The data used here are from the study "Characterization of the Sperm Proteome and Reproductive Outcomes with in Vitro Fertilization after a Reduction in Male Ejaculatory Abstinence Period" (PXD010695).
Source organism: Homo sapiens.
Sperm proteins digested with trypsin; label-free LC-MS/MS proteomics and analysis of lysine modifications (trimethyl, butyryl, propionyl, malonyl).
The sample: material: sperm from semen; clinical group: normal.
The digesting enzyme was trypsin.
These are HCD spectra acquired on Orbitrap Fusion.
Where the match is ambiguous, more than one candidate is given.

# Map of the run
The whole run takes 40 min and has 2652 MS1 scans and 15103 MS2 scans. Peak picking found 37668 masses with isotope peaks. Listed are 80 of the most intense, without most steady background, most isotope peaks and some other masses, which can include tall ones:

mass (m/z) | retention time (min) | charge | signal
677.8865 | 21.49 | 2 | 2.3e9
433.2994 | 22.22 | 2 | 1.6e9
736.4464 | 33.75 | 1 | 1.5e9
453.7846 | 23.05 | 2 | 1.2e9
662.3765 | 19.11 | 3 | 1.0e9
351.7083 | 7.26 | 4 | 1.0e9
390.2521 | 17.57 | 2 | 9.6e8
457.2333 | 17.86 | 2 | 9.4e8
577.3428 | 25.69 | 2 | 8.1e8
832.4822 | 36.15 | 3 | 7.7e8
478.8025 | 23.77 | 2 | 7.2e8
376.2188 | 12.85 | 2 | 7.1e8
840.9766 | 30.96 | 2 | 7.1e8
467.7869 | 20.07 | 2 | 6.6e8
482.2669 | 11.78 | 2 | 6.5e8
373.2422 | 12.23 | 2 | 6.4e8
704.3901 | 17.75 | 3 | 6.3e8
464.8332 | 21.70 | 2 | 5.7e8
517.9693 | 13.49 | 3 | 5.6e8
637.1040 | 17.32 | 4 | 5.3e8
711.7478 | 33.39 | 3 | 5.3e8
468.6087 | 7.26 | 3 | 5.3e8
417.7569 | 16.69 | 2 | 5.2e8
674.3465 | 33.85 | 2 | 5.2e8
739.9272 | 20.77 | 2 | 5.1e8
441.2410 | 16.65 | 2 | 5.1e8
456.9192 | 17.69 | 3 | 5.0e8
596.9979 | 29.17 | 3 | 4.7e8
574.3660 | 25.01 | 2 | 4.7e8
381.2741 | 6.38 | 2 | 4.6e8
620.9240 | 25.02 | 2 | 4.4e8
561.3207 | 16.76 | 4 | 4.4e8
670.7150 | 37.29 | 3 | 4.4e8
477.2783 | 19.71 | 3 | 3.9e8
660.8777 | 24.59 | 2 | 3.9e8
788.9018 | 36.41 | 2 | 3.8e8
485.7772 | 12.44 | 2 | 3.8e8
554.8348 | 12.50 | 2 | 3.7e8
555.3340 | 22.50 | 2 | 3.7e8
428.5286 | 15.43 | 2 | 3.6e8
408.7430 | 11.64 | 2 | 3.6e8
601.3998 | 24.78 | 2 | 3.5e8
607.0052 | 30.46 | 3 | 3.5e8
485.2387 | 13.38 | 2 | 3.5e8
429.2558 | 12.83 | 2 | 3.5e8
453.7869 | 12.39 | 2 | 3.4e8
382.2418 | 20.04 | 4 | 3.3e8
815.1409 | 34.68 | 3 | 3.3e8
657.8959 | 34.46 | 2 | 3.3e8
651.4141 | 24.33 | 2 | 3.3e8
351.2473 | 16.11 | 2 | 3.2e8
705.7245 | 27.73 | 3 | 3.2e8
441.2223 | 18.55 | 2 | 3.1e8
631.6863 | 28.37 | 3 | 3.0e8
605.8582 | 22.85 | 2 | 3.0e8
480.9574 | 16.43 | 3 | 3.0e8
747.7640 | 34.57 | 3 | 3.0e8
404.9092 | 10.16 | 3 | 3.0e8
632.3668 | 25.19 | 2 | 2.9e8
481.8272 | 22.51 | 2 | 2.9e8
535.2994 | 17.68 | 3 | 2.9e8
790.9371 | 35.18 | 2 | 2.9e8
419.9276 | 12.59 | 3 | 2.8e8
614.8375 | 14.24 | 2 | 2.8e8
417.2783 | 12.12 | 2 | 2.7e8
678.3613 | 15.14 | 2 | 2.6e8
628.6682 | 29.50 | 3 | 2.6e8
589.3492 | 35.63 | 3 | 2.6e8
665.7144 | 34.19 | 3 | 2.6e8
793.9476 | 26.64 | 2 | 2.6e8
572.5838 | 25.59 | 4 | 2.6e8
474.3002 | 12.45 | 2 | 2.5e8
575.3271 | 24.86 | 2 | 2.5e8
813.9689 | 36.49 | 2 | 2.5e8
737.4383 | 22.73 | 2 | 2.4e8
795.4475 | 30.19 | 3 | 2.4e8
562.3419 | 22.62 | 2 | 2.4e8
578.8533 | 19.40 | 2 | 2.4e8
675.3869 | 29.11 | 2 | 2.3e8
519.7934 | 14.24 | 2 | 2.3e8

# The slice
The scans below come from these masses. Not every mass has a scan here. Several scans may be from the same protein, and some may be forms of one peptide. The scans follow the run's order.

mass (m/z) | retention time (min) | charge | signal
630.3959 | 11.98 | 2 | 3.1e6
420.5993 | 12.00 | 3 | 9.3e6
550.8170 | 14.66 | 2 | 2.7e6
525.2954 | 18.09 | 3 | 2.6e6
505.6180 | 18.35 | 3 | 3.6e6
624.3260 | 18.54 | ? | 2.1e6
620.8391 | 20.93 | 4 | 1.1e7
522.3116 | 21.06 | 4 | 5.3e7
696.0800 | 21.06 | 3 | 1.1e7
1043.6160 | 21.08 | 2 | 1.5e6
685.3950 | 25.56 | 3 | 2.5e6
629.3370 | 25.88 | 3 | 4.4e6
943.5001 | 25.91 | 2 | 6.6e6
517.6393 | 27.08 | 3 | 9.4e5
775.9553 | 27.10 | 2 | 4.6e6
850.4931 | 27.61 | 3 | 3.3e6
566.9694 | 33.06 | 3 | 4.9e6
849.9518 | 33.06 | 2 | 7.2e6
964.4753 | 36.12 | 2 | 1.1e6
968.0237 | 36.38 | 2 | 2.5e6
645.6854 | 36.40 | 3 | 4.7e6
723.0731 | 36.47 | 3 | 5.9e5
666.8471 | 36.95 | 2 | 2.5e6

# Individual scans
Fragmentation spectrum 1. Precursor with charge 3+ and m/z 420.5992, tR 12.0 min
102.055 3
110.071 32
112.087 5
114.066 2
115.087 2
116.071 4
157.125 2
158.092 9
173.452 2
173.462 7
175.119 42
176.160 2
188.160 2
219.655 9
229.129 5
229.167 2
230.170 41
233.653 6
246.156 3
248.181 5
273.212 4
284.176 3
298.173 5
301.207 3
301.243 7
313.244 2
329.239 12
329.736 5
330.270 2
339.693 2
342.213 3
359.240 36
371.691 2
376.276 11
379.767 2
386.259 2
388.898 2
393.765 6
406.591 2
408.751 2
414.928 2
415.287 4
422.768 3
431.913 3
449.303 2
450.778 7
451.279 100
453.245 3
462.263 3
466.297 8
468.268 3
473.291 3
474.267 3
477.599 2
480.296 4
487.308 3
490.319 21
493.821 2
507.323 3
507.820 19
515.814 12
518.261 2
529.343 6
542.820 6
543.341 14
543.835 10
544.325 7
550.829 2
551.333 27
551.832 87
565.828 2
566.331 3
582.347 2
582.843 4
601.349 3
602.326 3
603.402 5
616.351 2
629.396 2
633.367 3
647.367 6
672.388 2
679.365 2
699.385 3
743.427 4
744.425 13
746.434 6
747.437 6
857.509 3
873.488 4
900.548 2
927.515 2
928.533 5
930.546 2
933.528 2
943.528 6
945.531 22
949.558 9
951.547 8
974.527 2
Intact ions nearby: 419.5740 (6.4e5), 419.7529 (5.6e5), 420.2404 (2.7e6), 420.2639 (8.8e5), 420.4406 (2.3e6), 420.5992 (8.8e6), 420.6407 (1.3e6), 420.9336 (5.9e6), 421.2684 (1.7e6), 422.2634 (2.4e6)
Labelled peaks: 175.12 y1+, 246.16 y2+, 359.24 y3+, 474.27 y4+, 602.33 y5+, 480.30 y6++, 301.21 b1+, 329.74 b2++, 393.77 b3++, 451.28 b4++, 507.82 b5++, 543.34 b6++, 158.09 y1-NH3+, 229.13 y2-NH3+, 342.21 y3-NH3+, 273.21 a1+, 414.93 p-NH3+++, 601.35 int K[TMT6plex]QD, 112.09 imm. R-NH3, 230.17 tag ion
Top hit: [TMT6plex]-AK[TMT6plex]QDLAR
Assignment confidence: 99%
Source protein: Keratin, type II cytoskeletal 6A (KRT6A, P02538) (or a close relative), a common contaminant

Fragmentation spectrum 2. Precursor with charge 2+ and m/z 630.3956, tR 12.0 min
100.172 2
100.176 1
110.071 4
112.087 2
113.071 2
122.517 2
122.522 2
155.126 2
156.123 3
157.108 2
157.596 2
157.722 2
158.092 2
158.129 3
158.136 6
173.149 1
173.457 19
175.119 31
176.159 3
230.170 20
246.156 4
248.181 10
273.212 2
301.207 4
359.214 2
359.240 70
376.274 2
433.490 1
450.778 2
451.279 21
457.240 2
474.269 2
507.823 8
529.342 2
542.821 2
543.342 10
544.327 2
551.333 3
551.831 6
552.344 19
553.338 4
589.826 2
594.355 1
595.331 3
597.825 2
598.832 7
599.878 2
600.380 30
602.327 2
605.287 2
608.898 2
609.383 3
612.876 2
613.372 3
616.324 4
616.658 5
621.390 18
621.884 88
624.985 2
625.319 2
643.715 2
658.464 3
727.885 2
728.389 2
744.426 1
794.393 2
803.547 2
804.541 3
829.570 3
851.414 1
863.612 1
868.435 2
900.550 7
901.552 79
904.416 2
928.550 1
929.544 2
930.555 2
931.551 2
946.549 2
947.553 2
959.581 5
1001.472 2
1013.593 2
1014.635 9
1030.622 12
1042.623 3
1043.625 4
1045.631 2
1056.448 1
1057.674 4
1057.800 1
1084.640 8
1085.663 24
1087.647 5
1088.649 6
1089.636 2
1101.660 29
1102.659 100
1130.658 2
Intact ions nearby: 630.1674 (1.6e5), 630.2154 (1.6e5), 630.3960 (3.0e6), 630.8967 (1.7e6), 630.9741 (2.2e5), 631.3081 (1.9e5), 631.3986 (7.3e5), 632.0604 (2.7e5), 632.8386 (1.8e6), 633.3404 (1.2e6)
The same neutral mass as scan 1, at another charge and at about the same time. Shared peaks include that scan's b4++, b5++, b6++, y1+, y2+, y3+, y4+ and y5+.
Labelled peaks: 175.12 y1+, 246.16 y2+, 359.24 y3+, 474.27 y4+, 602.33 y5+, 959.58 y6+, 301.21 b1+, 658.46 b2+, 901.55 b4+, 451.28 b4++, 1014.64 b5+, 507.82 b5++, 1085.66 b6+, 543.34 b6++, 157.11 y1-H2O+, 158.09 y1-NH3+, 457.24 y4-NH3+, 273.21 a1+, 1057.67 a6+, 621.39 p-H2O++, 621.88 p-NH3++, 112.09 imm. R-NH3, 230.17 tag ion
Top hit: [TMT6plex]-AK[TMT6plex]QDLAR
Assignment confidence: 99%
Source protein: Keratin, type II cytoskeletal 6A (KRT6A, P02538) (or a close relative), a common contaminant

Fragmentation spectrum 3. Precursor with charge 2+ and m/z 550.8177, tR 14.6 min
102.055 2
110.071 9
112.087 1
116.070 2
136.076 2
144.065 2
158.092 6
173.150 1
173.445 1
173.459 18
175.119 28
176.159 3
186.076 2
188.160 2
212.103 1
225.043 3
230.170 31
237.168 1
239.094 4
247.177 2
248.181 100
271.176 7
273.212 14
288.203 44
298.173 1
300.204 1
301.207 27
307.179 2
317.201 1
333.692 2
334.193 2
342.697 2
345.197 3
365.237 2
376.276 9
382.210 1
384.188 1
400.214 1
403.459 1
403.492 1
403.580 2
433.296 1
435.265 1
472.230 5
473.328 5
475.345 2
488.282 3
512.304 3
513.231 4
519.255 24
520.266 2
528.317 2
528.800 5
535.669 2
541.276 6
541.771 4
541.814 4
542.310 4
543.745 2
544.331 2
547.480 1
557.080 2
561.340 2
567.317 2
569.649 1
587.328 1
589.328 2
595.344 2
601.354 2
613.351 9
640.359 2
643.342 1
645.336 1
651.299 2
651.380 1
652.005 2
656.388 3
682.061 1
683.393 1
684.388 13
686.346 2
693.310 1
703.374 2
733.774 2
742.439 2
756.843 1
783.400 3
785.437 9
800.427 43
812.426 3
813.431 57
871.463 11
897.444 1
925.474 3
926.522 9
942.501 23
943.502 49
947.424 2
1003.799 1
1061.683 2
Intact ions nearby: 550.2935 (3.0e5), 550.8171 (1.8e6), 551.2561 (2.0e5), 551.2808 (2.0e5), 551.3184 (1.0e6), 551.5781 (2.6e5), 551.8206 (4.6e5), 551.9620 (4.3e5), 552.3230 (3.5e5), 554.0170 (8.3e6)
Labelled peaks: 175.12 y1+, 288.20 y2+, 488.28 y4+, 589.33 y5+, 703.37 y6+, 800.43 y7+, 301.21 b1+, 512.30 b3+, 613.35 b4+, 684.39 b5+, 813.43 b6+, 926.52 b7+, 158.09 y1-NH3+, 271.18 y2-NH3+, 686.35 y6-NH3+, 783.40 y7-NH3+, 595.34 b4-H2O+, 273.21 a1+, 785.44 a6+, 541.81 p-H2O++, 212.10 int PN, 384.19 int PNTA, 513.23 int PNTAE, 102.06 imm. E, 112.09 imm. R-NH3, 230.17 tag ion, 542.31 p-H2O++ 13C
Top hit: [TMT6plex]-APNTAELR
Assignment confidence: 99%
Source protein: Proto-oncogene c-Rel (REL, Q04864)

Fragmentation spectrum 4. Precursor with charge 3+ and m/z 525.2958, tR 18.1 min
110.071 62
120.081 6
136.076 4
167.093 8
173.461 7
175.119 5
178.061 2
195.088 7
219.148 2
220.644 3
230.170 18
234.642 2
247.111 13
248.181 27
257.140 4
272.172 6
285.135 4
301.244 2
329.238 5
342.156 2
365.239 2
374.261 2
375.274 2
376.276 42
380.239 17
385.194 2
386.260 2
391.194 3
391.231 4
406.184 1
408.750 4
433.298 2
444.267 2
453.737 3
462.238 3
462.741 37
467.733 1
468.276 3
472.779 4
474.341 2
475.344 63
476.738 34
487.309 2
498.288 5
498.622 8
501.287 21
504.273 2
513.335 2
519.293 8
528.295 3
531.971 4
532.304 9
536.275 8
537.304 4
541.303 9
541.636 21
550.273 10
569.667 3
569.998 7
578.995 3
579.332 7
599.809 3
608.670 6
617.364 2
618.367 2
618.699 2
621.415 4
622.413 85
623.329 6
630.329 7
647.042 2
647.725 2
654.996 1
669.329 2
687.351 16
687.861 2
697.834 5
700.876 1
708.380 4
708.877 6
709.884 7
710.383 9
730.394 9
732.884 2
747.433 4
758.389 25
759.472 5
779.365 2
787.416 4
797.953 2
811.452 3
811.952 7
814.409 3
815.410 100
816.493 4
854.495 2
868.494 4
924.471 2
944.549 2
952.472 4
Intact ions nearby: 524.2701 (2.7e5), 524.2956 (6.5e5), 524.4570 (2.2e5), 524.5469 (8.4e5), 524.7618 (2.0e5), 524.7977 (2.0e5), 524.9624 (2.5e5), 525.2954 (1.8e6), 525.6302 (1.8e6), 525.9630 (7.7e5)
Labelled peaks: 376.28 y1+, 475.34 y2+, 622.41 y3+, 759.47 y4+, 380.24 y4++, 816.49 y5+, 408.75 y5++, 444.27 y6++, 944.55 y7+, 472.78 y7++, 537.30 y8++, 623.33 y10++, 329.24 b1+, 386.26 b2+, 501.29 b3+, 630.33 b4+, 687.35 b5+, 758.39 b6+, 815.41 b7+, 952.47 b8+, 476.74 b8++, 550.27 b9++, 599.81 b10++, 528.30 y8-H2O++, 467.73 b8-H2O++, 301.24 a1+, 730.39 a6+, 787.42 a7+, 924.47 a8+, 519.29 p-H2O+++, 167.09 int GH-CO, 195.09 int GH, 257.14 int HF-CO, 285.14 int HF, 342.16 int GHF, 110.07 imm. H, 120.08 imm. F, 230.17 tag ion
Top hit: [TMT6plex]-VGDEGAGHFVK[TMT6plex]
Assignment confidence: 99%
Source protein: 6-phosphogluconate dehydrogenase, decarboxylating (PGD, P52209)

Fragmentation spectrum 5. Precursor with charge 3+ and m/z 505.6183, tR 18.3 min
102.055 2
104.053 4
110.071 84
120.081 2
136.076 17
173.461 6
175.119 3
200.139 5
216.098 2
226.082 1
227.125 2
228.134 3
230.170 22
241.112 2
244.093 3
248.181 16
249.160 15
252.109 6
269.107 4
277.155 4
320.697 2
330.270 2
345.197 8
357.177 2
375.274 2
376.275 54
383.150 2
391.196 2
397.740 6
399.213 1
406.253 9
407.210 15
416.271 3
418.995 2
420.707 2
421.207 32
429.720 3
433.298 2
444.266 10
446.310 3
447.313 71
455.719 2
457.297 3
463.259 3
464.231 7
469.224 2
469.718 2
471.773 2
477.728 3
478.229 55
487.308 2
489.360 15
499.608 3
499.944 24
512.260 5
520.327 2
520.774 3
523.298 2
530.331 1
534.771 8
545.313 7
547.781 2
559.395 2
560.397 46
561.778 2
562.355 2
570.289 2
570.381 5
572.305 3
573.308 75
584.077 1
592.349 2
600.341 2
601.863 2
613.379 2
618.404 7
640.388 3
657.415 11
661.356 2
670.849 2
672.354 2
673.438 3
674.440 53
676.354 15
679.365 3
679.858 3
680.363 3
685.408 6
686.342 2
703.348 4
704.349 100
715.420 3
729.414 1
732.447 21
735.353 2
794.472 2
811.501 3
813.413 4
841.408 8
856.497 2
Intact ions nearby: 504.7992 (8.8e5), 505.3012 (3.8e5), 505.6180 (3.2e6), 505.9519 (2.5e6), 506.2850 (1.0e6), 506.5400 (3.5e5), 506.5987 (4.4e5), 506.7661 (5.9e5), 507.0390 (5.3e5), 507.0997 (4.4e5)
Labelled peaks: 376.28 y1+, 447.31 y2+, 560.40 y3+, 674.44 y4+, 811.50 y5+, 406.25 y5++, 471.77 y6++, 345.20 b1+, 444.27 b2+, 573.31 b3+, 704.35 b4+, 841.41 b5+, 421.21 b5++, 478.23 b6++, 534.77 b7++, 570.29 b8++, 657.42 y4-NH3+, 794.47 y5-NH3+, 397.74 y5-NH3++, 463.26 y6-NH3++, 686.34 b4-H2O+, 469.22 b6-H2O++, 469.72 b6-NH3++, 561.78 b8-NH3++, 416.27 a2+, 545.31 a3+, 676.35 a4+, 813.41 a5+, 499.94 p-NH3+++, 200.14 int NL-CO, 228.13 int NL, 241.11 int MH-CO, 252.11 int HN, 269.11 int MH, 383.15 int MHN, 102.06 imm. E, 104.05 imm. M, 110.07 imm. H, 230.17 tag ion
Top hit: [TMT6plex]-DVEMHNLAK[TMT6plex]
Assignment confidence: 99%
Source protein: Cilia- and flagella-associated protein 43 (CFAP43, Q8NDM7)

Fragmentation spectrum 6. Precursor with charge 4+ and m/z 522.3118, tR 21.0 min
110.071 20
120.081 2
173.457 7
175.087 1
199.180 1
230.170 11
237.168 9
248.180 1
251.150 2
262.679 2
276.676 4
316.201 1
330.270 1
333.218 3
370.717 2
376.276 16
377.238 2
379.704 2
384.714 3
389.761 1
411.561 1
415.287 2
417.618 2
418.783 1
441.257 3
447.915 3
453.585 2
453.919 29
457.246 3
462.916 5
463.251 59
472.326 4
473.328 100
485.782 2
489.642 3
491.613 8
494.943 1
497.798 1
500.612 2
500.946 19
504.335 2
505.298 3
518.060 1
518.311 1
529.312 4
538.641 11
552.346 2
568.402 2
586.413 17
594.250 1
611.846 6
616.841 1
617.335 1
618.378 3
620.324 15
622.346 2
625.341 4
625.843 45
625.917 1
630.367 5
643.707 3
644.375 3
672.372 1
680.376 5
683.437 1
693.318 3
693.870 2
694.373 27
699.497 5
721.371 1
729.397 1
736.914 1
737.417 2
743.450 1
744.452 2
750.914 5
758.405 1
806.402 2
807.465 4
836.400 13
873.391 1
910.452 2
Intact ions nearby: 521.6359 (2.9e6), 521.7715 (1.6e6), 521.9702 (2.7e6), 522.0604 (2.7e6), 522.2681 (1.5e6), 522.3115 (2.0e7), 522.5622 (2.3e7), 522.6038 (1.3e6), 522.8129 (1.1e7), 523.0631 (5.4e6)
Labelled peaks: 376.28 y1+, 473.33 y2+, 237.17 y2++, 586.41 y3+, 699.50 y4+, 418.78 y5++, 625.92 y7++, 417.62 y7+++, 683.44 y8++, 489.64 y9+++, 377.24 b1+, 505.30 b2+, 620.32 b3+, 721.37 b4+, 836.40 b5+, 625.84 b7++, 694.37 b8++, 463.25 b8+++, 750.91 b9++, 500.95 b9+++, 807.47 b10++, 538.64 b10+++, 568.40 y3-H2O+, 616.84 b7-H2O++, 617.34 b7-NH3++, 518.06 p-NH3++++, 251.15 int HL, 415.29 int GK[TMT6plex], 552.35 int GK[TMT6plex]H, 110.07 imm. H, 120.08 imm. F, 230.17 tag ion, 518.31 p-NH3++++ 13C
Top hit: [TMT6plex]-FQDTDGK[TMT6plex]HLLPK[TMT6plex]
Assignment confidence: 99%
Source protein: 6-phosphogluconate dehydrogenase, decarboxylating (PGD, P52209)

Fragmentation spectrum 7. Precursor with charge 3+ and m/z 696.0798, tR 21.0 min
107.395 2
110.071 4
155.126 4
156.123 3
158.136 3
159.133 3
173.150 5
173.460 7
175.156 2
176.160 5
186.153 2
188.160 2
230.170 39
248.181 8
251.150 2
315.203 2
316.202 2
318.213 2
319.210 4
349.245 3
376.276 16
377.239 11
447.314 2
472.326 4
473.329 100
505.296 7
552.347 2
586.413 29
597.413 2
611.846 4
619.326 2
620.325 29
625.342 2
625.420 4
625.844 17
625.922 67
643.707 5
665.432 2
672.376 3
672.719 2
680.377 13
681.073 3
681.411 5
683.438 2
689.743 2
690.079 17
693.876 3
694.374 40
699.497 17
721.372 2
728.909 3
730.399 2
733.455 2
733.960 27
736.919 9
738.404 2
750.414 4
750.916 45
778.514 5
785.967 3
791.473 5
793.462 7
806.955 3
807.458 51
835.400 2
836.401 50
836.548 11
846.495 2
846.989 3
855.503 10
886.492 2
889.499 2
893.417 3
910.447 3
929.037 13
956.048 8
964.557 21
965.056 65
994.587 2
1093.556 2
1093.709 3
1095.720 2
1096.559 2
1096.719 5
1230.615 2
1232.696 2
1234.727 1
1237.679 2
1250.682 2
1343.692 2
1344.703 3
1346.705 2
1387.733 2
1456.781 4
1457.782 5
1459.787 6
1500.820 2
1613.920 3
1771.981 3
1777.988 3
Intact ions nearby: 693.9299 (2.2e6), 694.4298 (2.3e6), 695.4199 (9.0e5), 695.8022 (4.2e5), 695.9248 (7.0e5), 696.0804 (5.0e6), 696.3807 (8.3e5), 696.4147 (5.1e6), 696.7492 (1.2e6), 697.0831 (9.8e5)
The same neutral mass as scan 6, in a different charge state and at about the same time. Shared peaks include scan 6's b9++, b10++, y1+, y2+, y3+, y4+, y7++ and y8++.
Labelled peaks: 376.28 y1+, 473.33 y2+, 586.41 y3+, 699.50 y4+, 597.41 y6++, 625.92 y7++, 683.44 y8++, 733.96 y9++, 791.47 y10++, 855.50 y11++, 377.24 b1+, 505.30 b2+, 620.33 b3+, 721.37 b4+, 836.40 b5+, 893.42 b6+, 1250.68 b7+, 625.84 b7++, 1387.73 b8+, 694.37 b8++, 1500.82 b9+, 750.92 b9++, 1613.92 b10+, 807.46 b10++, 846.50 y11-H2O++, 349.25 a1+, 690.08 p-H2O+++, 251.15 int HL, 552.35 int GK[TMT6plex]H, 665.43 int GK[TMT6plex]HL, 110.07 imm. H, 230.17 tag ion, 846.99 y11-H2O++ 13C
Top hit: [TMT6plex]-FQDTDGK[TMT6plex]HLLPK[TMT6plex]
Assignment confidence: 99%
Source protein: 6-phosphogluconate dehydrogenase, decarboxylating (PGD, P52209)

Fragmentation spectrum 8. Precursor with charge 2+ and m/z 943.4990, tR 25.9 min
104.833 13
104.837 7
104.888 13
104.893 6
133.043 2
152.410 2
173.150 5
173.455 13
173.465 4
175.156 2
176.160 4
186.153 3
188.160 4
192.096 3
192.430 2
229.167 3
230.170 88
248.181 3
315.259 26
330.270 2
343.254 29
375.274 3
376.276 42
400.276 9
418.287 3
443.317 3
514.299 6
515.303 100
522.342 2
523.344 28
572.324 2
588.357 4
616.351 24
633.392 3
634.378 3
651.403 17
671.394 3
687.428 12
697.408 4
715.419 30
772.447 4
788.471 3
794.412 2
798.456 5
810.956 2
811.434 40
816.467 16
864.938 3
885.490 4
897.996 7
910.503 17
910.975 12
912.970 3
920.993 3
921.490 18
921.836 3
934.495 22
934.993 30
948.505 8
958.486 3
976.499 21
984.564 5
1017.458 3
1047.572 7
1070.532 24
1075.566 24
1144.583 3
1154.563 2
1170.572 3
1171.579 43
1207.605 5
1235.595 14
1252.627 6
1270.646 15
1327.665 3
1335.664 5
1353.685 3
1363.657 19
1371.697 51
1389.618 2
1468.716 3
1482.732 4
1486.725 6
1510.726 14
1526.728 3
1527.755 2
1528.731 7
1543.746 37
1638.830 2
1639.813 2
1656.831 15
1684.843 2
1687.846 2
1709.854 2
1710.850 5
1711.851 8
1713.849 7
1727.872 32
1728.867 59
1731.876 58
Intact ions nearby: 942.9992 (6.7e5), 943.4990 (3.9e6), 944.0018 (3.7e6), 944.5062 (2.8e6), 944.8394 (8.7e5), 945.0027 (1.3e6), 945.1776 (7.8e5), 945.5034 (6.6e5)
Labelled peaks: 376.28 y1+, 523.34 y2+, 651.40 y3+, 811.43 y4+, 910.50 y5+, 1070.53 y6+, 1171.58 y7+, 1270.65 y8+, 1371.70 y9+, 1486.73 y10+, 1543.75 y11+, 343.25 b1+, 400.28 b2+, 515.30 b3+, 616.35 b4+, 715.42 b5+, 816.47 b6+, 976.50 b7+, 1075.57 b8+, 1235.60 b9+, 1363.66 b10+, 1510.73 b11+, 633.39 y3-H2O+, 634.38 y3-NH3+, 794.41 y4-NH3+, 1154.56 y7-NH3+, 1252.63 y8-H2O+, 1353.69 y9-H2O+, 1468.72 y10-H2O+, 1526.73 y11-NH3+, 697.41 b5-H2O+, 798.46 b6-H2O+, 958.49 b7-H2O+, 315.26 a1+, 588.36 a4+, 687.43 a5+, 788.47 a6+, 948.51 a7+, 1047.57 a8+, 1207.61 a9+, 1335.66 a10+, 1482.73 a11+, 934.50 p-H2O++, 934.99 p-NH3++, 133.04 imm. C(cam), 230.17 tag ion
Top hit: [TMT6plex]-IGDTVTC[Carbamidomethyl]VC[Carbamidomethyl]QFK[TMT6plex]
Assignment confidence: 99%
Source protein: Tomoregulin-2 (TMEFF2, Q9UIK5)

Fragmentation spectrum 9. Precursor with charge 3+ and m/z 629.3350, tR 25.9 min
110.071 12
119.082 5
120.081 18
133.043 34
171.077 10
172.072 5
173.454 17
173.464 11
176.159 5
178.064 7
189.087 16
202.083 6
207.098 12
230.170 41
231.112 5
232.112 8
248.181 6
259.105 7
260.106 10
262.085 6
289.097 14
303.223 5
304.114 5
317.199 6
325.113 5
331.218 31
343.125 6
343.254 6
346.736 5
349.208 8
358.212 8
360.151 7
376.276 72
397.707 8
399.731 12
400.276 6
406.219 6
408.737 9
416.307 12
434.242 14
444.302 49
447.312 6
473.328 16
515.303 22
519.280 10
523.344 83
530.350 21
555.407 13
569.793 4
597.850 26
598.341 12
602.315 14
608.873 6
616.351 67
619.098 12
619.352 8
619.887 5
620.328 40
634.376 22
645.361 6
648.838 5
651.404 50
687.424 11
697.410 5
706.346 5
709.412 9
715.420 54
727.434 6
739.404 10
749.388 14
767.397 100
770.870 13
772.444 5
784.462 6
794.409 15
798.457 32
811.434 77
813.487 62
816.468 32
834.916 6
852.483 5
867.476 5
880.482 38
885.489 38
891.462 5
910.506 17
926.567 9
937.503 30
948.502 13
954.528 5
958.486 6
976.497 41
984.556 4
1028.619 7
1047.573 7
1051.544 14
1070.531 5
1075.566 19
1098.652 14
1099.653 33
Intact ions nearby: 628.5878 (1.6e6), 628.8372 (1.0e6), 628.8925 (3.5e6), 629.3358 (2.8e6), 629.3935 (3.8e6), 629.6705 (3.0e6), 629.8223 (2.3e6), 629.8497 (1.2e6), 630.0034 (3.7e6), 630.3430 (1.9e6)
The same neutral mass as scan 8, at another charge and at about the same time. Shared peaks include that scan's b7+, b8+, y1+, y2+, y3+, y4+, y5+ and y6+.
Labelled peaks: 376.28 y1+, 523.34 y2+, 651.40 y3+, 811.43 y4+, 406.22 y4++, 910.51 y5+, 1070.53 y6+, 343.25 b1+, 400.28 b2+, 515.30 b3+, 616.35 b4+, 715.42 b5+, 816.47 b6+, 976.50 b7+, 1075.57 b8+, 634.38 y3-NH3+, 794.41 y4-NH3+, 397.71 y4-NH3++, 598.34 b4-H2O+, 697.41 b5-H2O+, 798.46 b6-H2O+, 958.49 b7-H2O+, 687.42 a5+, 948.50 a7+, 1047.57 a8+, 120.08 imm. F, 133.04 imm. C(cam), 230.17 tag ion
Top hit: [TMT6plex]-IGDTVTC[Carbamidomethyl]VC[Carbamidomethyl]QFK[TMT6plex]
Assignment confidence: 99%
Source protein: Tomoregulin-2 (TMEFF2, Q9UIK5)
Likely also present: [TMT6plex]-TLPWGPK[TMT6plex] (2+), giving 444.30 b2+, 473.33 y2+, 530.35 y3+, 727.43 b4+, 813.49 y5+, 926.57 y6+

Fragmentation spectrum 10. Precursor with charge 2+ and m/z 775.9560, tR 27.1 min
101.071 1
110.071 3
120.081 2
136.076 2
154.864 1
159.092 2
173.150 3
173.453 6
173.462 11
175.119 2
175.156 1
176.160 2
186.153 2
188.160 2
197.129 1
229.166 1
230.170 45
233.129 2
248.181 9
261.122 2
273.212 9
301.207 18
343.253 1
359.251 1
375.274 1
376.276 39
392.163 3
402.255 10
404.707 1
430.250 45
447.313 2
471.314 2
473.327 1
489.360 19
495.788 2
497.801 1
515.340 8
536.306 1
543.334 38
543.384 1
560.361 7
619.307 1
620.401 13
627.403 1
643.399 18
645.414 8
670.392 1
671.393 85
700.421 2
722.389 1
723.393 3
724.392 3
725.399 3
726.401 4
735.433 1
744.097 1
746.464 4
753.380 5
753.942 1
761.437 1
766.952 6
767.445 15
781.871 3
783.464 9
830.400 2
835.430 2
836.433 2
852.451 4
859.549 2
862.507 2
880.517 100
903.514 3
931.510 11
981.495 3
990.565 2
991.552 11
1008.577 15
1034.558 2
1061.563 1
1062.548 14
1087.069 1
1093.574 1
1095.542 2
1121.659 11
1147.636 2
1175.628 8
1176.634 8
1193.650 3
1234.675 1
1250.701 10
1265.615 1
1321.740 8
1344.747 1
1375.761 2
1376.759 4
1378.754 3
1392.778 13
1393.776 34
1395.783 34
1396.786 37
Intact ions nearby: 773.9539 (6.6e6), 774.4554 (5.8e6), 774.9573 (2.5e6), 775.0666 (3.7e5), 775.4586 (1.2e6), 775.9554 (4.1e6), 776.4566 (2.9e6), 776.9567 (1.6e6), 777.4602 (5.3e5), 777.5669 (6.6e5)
Labelled peaks: 376.28 y1+, 489.36 y2+, 620.40 y3+, 783.46 y4+, 880.52 y5+, 1008.58 y6+, 1121.66 y7+, 1250.70 y8+, 301.21 b1+, 430.25 b2+, 543.33 b3+, 671.39 b4+, 931.51 b6+, 1062.55 b7+, 1175.63 b8+, 359.25 y1-NH3+, 991.55 y6-NH3+, 273.21 a1+, 402.26 a2+, 515.34 a3+, 643.40 a4+, 903.51 a6+, 1034.56 a7+, 1147.64 a8+, 766.95 p-H2O++, 767.45 p-NH3++, 233.13 int PY-CO, 261.12 int PY, 392.16 int PYM, 101.07 imm. Q, 136.08 imm. Y, 230.17 tag ion, 1176.63 b8+ 13C
Top hit: [TMT6plex]-AELQPYMLK[TMT6plex]
Assignment confidence: 99%
Source protein: Cilia- and flagella-associated protein 206 (CFAP206, Q8IYR0)

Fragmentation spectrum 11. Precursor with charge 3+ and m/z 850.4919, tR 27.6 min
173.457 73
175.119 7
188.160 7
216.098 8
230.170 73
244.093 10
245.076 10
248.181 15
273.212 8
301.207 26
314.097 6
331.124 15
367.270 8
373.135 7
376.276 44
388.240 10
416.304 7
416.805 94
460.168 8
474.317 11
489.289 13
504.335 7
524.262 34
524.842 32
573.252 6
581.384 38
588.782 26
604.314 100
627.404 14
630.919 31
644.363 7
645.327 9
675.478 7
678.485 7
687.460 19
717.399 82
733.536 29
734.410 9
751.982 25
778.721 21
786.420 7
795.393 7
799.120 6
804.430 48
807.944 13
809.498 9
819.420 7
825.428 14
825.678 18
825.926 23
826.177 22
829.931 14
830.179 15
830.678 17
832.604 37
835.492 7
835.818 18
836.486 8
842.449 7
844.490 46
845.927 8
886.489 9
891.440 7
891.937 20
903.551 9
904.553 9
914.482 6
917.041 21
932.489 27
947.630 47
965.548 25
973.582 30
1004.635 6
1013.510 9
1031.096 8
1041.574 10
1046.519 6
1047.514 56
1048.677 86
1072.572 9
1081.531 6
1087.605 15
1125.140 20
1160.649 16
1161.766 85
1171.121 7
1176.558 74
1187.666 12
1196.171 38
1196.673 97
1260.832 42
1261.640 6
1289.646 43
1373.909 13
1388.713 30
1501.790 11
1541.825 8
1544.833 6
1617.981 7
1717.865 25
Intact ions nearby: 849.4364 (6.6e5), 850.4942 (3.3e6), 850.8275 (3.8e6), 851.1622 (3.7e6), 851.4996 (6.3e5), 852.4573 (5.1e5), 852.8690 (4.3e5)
Labelled peaks: 376.28 y1+, 733.54 y2+, 367.27 y2++, 832.60 y3+, 416.81 y3++, 947.63 y4+, 474.32 y4++, 1048.68 y5+, 524.84 y5++, 1161.77 y6+, 581.38 y6++, 1260.83 y7+, 630.92 y7++, 1373.91 y8+, 687.46 y8++, 751.98 y9++, 1617.98 y10+, 809.50 y10++, 917.04 y12++, 973.58 y13++, 1031.10 y14++, 1125.14 y16++, 301.21 b1+, 388.24 b2+, 489.29 b3+, 604.31 b4+, 717.40 b5+, 804.43 b6+, 932.49 b7+, 1047.51 b8+, 1176.56 b9+, 1289.65 b10+, 1388.71 b11+, 1501.79 b12+, 1717.87 b14+, 1087.61 b16++, 786.42 b6-H2O+, 914.48 b7-H2O+, 273.21 a1+, 1261.64 a10+, 844.49 p-H2O+++, 216.10 int SQ, 244.09 int QD, 245.08 int DE, 331.12 int SQD, 373.14 int QDE, 460.17 int SQDE, 230.17 tag ion
Top hit: [TMT6plex]-ASTDLSQDELVLTDVK[TMT6plex]K[TMT6plex]
Assignment confidence: 99%
Source protein: Cilia- and flagella-associated protein 43 (CFAP43, Q8NDM7)

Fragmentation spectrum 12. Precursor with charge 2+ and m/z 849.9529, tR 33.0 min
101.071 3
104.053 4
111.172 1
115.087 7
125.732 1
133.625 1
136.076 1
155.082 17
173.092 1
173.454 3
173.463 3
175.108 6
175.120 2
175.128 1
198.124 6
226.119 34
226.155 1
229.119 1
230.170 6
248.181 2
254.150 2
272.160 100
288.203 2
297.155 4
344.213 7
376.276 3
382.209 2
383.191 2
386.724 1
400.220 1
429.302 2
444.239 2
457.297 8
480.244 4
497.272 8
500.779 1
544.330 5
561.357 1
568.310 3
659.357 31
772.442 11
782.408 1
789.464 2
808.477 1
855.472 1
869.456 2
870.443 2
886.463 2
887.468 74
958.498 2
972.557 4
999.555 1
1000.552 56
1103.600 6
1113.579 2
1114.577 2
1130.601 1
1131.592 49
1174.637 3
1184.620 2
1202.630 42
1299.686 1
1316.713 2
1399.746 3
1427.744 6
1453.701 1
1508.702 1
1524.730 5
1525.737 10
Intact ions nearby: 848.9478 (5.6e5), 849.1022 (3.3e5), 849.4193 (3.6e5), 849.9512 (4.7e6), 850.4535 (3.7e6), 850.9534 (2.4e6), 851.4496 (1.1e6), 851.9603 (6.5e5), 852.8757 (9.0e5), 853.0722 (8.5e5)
Labelled peaks: 175.11 y2+, 272.16 y3+, 400.22 y4+, 497.27 y5+, 568.31 y6+, 344.21 b1+, 457.30 b2+, 544.33 b3+, 659.36 b4+, 772.44 b5+, 887.47 b6+, 1000.55 b7+, 1131.59 b8+, 1202.63 b9+, 1299.69 b10+, 1427.74 b11+, 254.15 y3-H2O+, 382.21 y4-H2O+, 383.19 y4-NH3+, 480.24 y5-NH3+, 869.46 b6-H2O+, 870.44 b6-NH3+, 1113.58 b8-H2O+, 1184.62 b9-H2O+, 429.30 a2+, 972.56 a7+, 1103.60 a8+, 1174.64 a9+, 1399.75 a11+, 155.08 int PG, 198.12 int PQ-CO, 226.12 int PQ, 229.12 int DI, 297.16 int APQ, 101.07 imm. Q, 104.05 imm. M, 230.17 tag ion, 1114.58 b8-H2O+ 13C
Top hit: [TMT6plex]-NLSDIDLMAPQPGV
Assignment confidence: 99%
Source protein: Mitochondrial import receptor subunit TOM6 homolog (TOMM6, Q96B49)

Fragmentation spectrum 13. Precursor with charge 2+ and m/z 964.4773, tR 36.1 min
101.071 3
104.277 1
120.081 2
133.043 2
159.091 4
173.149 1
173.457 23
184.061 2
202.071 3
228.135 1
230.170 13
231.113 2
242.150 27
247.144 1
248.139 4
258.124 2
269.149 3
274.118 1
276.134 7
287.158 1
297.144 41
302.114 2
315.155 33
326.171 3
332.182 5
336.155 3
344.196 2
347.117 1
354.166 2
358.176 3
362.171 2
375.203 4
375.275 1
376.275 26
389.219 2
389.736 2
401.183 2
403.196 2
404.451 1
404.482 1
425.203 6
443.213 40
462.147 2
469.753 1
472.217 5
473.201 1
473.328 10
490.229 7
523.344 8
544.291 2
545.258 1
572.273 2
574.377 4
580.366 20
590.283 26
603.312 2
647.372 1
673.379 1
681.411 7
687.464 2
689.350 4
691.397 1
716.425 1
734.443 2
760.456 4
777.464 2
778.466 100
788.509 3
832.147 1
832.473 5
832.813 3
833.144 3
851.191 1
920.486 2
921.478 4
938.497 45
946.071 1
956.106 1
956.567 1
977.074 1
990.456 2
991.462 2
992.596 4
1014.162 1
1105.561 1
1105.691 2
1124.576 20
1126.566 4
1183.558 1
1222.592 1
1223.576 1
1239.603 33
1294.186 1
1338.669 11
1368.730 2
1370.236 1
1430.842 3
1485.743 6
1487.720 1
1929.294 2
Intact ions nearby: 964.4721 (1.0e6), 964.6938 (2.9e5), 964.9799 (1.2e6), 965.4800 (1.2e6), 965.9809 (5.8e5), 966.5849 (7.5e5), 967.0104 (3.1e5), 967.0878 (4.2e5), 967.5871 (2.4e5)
Labelled peaks: no ion series assigned
Top hit: not identified

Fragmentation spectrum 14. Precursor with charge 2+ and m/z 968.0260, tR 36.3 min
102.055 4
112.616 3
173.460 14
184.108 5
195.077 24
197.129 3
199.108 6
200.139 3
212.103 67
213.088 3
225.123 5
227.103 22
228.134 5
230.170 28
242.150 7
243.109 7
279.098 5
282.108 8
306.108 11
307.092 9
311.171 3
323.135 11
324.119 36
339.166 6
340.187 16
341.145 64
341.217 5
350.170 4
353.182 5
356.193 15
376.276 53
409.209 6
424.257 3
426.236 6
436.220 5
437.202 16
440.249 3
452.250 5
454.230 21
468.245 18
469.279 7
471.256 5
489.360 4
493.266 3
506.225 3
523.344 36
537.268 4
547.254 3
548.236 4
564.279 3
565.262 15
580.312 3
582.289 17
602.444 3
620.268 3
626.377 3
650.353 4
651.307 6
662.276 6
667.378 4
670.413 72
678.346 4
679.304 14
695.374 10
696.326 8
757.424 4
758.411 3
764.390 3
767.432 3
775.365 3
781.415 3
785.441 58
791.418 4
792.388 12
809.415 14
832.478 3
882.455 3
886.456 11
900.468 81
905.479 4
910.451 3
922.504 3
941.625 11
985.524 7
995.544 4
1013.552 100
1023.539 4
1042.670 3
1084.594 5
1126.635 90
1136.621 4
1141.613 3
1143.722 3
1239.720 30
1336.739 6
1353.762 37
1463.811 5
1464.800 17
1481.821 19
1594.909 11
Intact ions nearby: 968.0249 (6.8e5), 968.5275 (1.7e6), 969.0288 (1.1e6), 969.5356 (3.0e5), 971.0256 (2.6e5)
Labelled peaks: 376.28 y1+, 523.34 y2+, 670.41 y3+, 785.44 y4+, 900.47 y5+, 1013.55 y6+, 1126.64 y7+, 1239.72 y8+, 1353.76 y9+, 1481.82 y10+, 1594.91 y11+, 212.10 b2+, 341.15 b3+, 454.23 b4+, 582.29 b5+, 696.33 b6+, 809.42 b7+, 922.50 b8+, 767.43 y4-H2O+, 882.46 y5-H2O+, 995.54 y6-H2O+, 1336.74 y9-NH3+, 1463.81 y10-H2O+, 1464.80 y10-NH3+, 195.08 b2-NH3+, 323.14 b3-H2O+, 324.12 b3-NH3+, 436.22 b4-H2O+, 437.20 b4-NH3+, 564.28 b5-H2O+, 565.26 b5-NH3+, 679.30 b6-NH3+, 792.39 b7-NH3+, 905.48 b8-NH3+, 184.11 a2+, 426.24 a4+, 781.42 a7+, 199.11 int PE-CO, 200.14 int NL-CO, 227.10 int PE, 228.13 int NL, 242.15 int LQ, 243.11 int QN, 340.19 int PEL, 341.22 int NLL, 356.19 int LQN, 468.25 int PELQ, 469.28 int LQNL, 695.37 int PELQNL, 102.06 imm. E, 230.17 tag ion
Top hit: NPELQNLLLDDFFK[TMT6plex]
Assignment confidence: 99%
Source protein: 6-phosphogluconate dehydrogenase, decarboxylating (PGD, P52209)

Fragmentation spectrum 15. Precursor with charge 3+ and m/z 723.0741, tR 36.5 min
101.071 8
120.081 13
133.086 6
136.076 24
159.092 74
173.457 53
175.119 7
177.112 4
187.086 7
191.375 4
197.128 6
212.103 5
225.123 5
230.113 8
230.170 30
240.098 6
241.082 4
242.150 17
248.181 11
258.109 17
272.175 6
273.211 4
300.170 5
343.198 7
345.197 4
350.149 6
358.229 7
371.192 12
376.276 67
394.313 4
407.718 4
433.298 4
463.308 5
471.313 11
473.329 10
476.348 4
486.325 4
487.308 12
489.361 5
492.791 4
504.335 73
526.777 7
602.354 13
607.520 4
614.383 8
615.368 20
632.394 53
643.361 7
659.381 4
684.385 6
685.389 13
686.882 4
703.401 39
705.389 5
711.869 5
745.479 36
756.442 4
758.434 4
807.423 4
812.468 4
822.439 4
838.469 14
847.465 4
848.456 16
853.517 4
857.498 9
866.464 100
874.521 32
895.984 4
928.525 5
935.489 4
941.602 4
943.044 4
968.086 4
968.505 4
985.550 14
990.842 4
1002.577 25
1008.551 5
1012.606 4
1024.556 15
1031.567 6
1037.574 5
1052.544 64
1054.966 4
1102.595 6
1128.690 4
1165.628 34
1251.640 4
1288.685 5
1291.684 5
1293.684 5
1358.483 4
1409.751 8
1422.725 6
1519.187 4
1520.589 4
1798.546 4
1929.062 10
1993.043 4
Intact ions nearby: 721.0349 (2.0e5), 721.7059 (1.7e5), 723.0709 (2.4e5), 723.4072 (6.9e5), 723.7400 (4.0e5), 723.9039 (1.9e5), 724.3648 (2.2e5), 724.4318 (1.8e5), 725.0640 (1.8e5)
Labelled peaks: 376.28 y1+, 504.34 y2+, 632.39 y3+, 745.48 y4+, 874.52 y5+, 1002.58 y6+, 358.23 b1+, 471.31 b2+, 602.35 b3+, 703.40 b4+, 866.46 b5+, 1052.54 b6+, 1165.63 b7+, 1293.68 b8+, 1422.73 b9+, 486.33 y2-H2O+, 487.31 y2-NH3+, 614.38 y3-H2O+, 615.37 y3-NH3+, 857.50 y5-NH3+, 985.55 y6-NH3+, 492.79 y6-H2O++, 685.39 b4-H2O+, 848.46 b5-H2O+, 838.47 a5+, 1024.56 a6+, 230.11 int QE-CO, 240.10 int QE-H2O, 242.15 int LQ, 258.11 int QE, 272.18 int WL-CO, 300.17 int WL, 350.15 int YW, 371.19 int LQE, 101.07 imm. Q, 136.08 imm. Y, 159.09 imm. W, 230.17 tag ion
Top hit: [TMT6plex]-QLMTYWLQELQQK[TMT6plex]
Assignment confidence: 99%
Source protein: TBC1 domain family member 2B (TBC1D2B, Q9UPU7)

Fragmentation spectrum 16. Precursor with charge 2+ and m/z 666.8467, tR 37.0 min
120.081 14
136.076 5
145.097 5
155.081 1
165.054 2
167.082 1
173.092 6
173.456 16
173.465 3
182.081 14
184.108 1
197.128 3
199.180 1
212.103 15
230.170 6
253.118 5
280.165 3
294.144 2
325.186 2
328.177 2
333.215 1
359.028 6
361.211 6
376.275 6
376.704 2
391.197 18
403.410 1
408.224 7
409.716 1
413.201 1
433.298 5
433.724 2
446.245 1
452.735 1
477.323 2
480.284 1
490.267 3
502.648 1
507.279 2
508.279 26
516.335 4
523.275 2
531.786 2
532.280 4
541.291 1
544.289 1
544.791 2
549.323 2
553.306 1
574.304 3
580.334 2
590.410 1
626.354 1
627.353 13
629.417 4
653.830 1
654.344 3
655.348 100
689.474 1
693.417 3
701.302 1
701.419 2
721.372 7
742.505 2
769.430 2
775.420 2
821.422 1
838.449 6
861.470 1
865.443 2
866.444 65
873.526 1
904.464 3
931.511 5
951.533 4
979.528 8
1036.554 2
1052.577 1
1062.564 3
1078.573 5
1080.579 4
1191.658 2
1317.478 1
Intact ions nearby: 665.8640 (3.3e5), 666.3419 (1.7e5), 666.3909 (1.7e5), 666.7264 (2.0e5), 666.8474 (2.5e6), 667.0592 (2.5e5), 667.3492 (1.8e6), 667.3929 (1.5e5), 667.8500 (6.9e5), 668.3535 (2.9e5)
Labelled peaks: 182.08 y1+, 253.12 y2+, 361.21 b1+, 508.28 b2+, 655.35 b3+, 866.44 b5+, 979.53 b6+, 1080.58 b7+, 490.27 b2-H2O+, 1062.56 b7-H2O+, 333.22 a1+, 480.28 a2+, 627.35 a3+, 838.45 a5+, 951.53 a6+, 1052.58 a7+, 145.10 int TA-CO, 155.08 int TA-H2O, 173.09 int TA, 184.11 int PN-CO, 212.10 int PN, 325.19 int PNL, 120.08 imm. F, 136.08 imm. Y, 230.17 tag ion
Top hit: [TMT6plex]-MFFPNLTAY
Assignment confidence: 99%
Source protein: Nucleoside diphosphate kinase homolog 5 (NME5, P56597)

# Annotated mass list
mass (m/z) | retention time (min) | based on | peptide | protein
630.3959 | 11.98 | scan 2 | [TMT6plex]-AK[TMT6plex]QDLAR | KRT6A (or a close relative), a contaminant
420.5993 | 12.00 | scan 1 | [TMT6plex]-AK[TMT6plex]QDLAR | KRT6A (or a close relative), a contaminant
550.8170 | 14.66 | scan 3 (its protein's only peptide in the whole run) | [TMT6plex]-APNTAELR | REL (rests on one peptide)
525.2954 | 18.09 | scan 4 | [TMT6plex]-VGDEGAGHFVK[TMT6plex] | PGD
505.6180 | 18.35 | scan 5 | [TMT6plex]-DVEMHNLAK[TMT6plex] | CFAP43
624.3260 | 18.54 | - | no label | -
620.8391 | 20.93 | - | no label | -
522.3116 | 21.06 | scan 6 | [TMT6plex]-FQDTDGK[TMT6plex]HLLPK[TMT6plex] | PGD
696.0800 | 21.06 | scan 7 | [TMT6plex]-FQDTDGK[TMT6plex]HLLPK[TMT6plex] | PGD
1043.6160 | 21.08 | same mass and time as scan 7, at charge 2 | [TMT6plex]-FQDTDGK[TMT6plex]HLLPK[TMT6plex] | PGD
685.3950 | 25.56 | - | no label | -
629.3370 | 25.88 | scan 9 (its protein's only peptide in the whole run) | [TMT6plex]-IGDTVTC[Carbamidomethyl]VC[Carbamidomethyl]QFK[TMT6plex] | TMEFF2 (rests on one peptide)
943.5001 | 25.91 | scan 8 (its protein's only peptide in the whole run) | [TMT6plex]-IGDTVTC[Carbamidomethyl]VC[Carbamidomethyl]QFK[TMT6plex] | TMEFF2 (rests on one peptide)
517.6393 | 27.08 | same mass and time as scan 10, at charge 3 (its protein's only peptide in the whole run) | [TMT6plex]-AELQPYMLK[TMT6plex] | CFAP206 (rests on one peptide)
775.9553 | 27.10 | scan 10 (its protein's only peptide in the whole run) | [TMT6plex]-AELQPYMLK[TMT6plex] | CFAP206 (rests on one peptide)
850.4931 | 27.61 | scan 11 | [TMT6plex]-ASTDLSQDELVLTDVK[TMT6plex]K[TMT6plex] | CFAP43
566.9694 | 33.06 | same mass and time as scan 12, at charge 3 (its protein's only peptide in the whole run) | [TMT6plex]-NLSDIDLMAPQPGV | TOMM6 (rests on one peptide)
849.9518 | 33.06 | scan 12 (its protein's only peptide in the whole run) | [TMT6plex]-NLSDIDLMAPQPGV | TOMM6 (rests on one peptide)
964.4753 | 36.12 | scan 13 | no label | -
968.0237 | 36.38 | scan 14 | NPELQNLLLDDFFK[TMT6plex] | PGD
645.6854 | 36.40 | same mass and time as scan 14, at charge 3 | NPELQNLLLDDFFK[TMT6plex] | PGD
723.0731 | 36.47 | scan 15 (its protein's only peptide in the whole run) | [TMT6plex]-QLMTYWLQELQQK[TMT6plex] | TBC1D2B (rests on one peptide)
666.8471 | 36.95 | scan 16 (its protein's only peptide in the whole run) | [TMT6plex]-MFFPNLTAY | NME5 (rests on one peptide)

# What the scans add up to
- Scans 4, 6, 7 and 14: 3 peptides of 6-phosphogluconate dehydrogenase, decarboxylating (PGD, P52209). These scans cover residues 174-184, 242-253 and 383-396 of its 483 residues.
- Scans 5 and 11: 2 peptides of Cilia- and flagella-associated protein 43 (CFAP43, Q8NDM7). These scans cover residues 767-783 and 866-874 of its 1665 residues.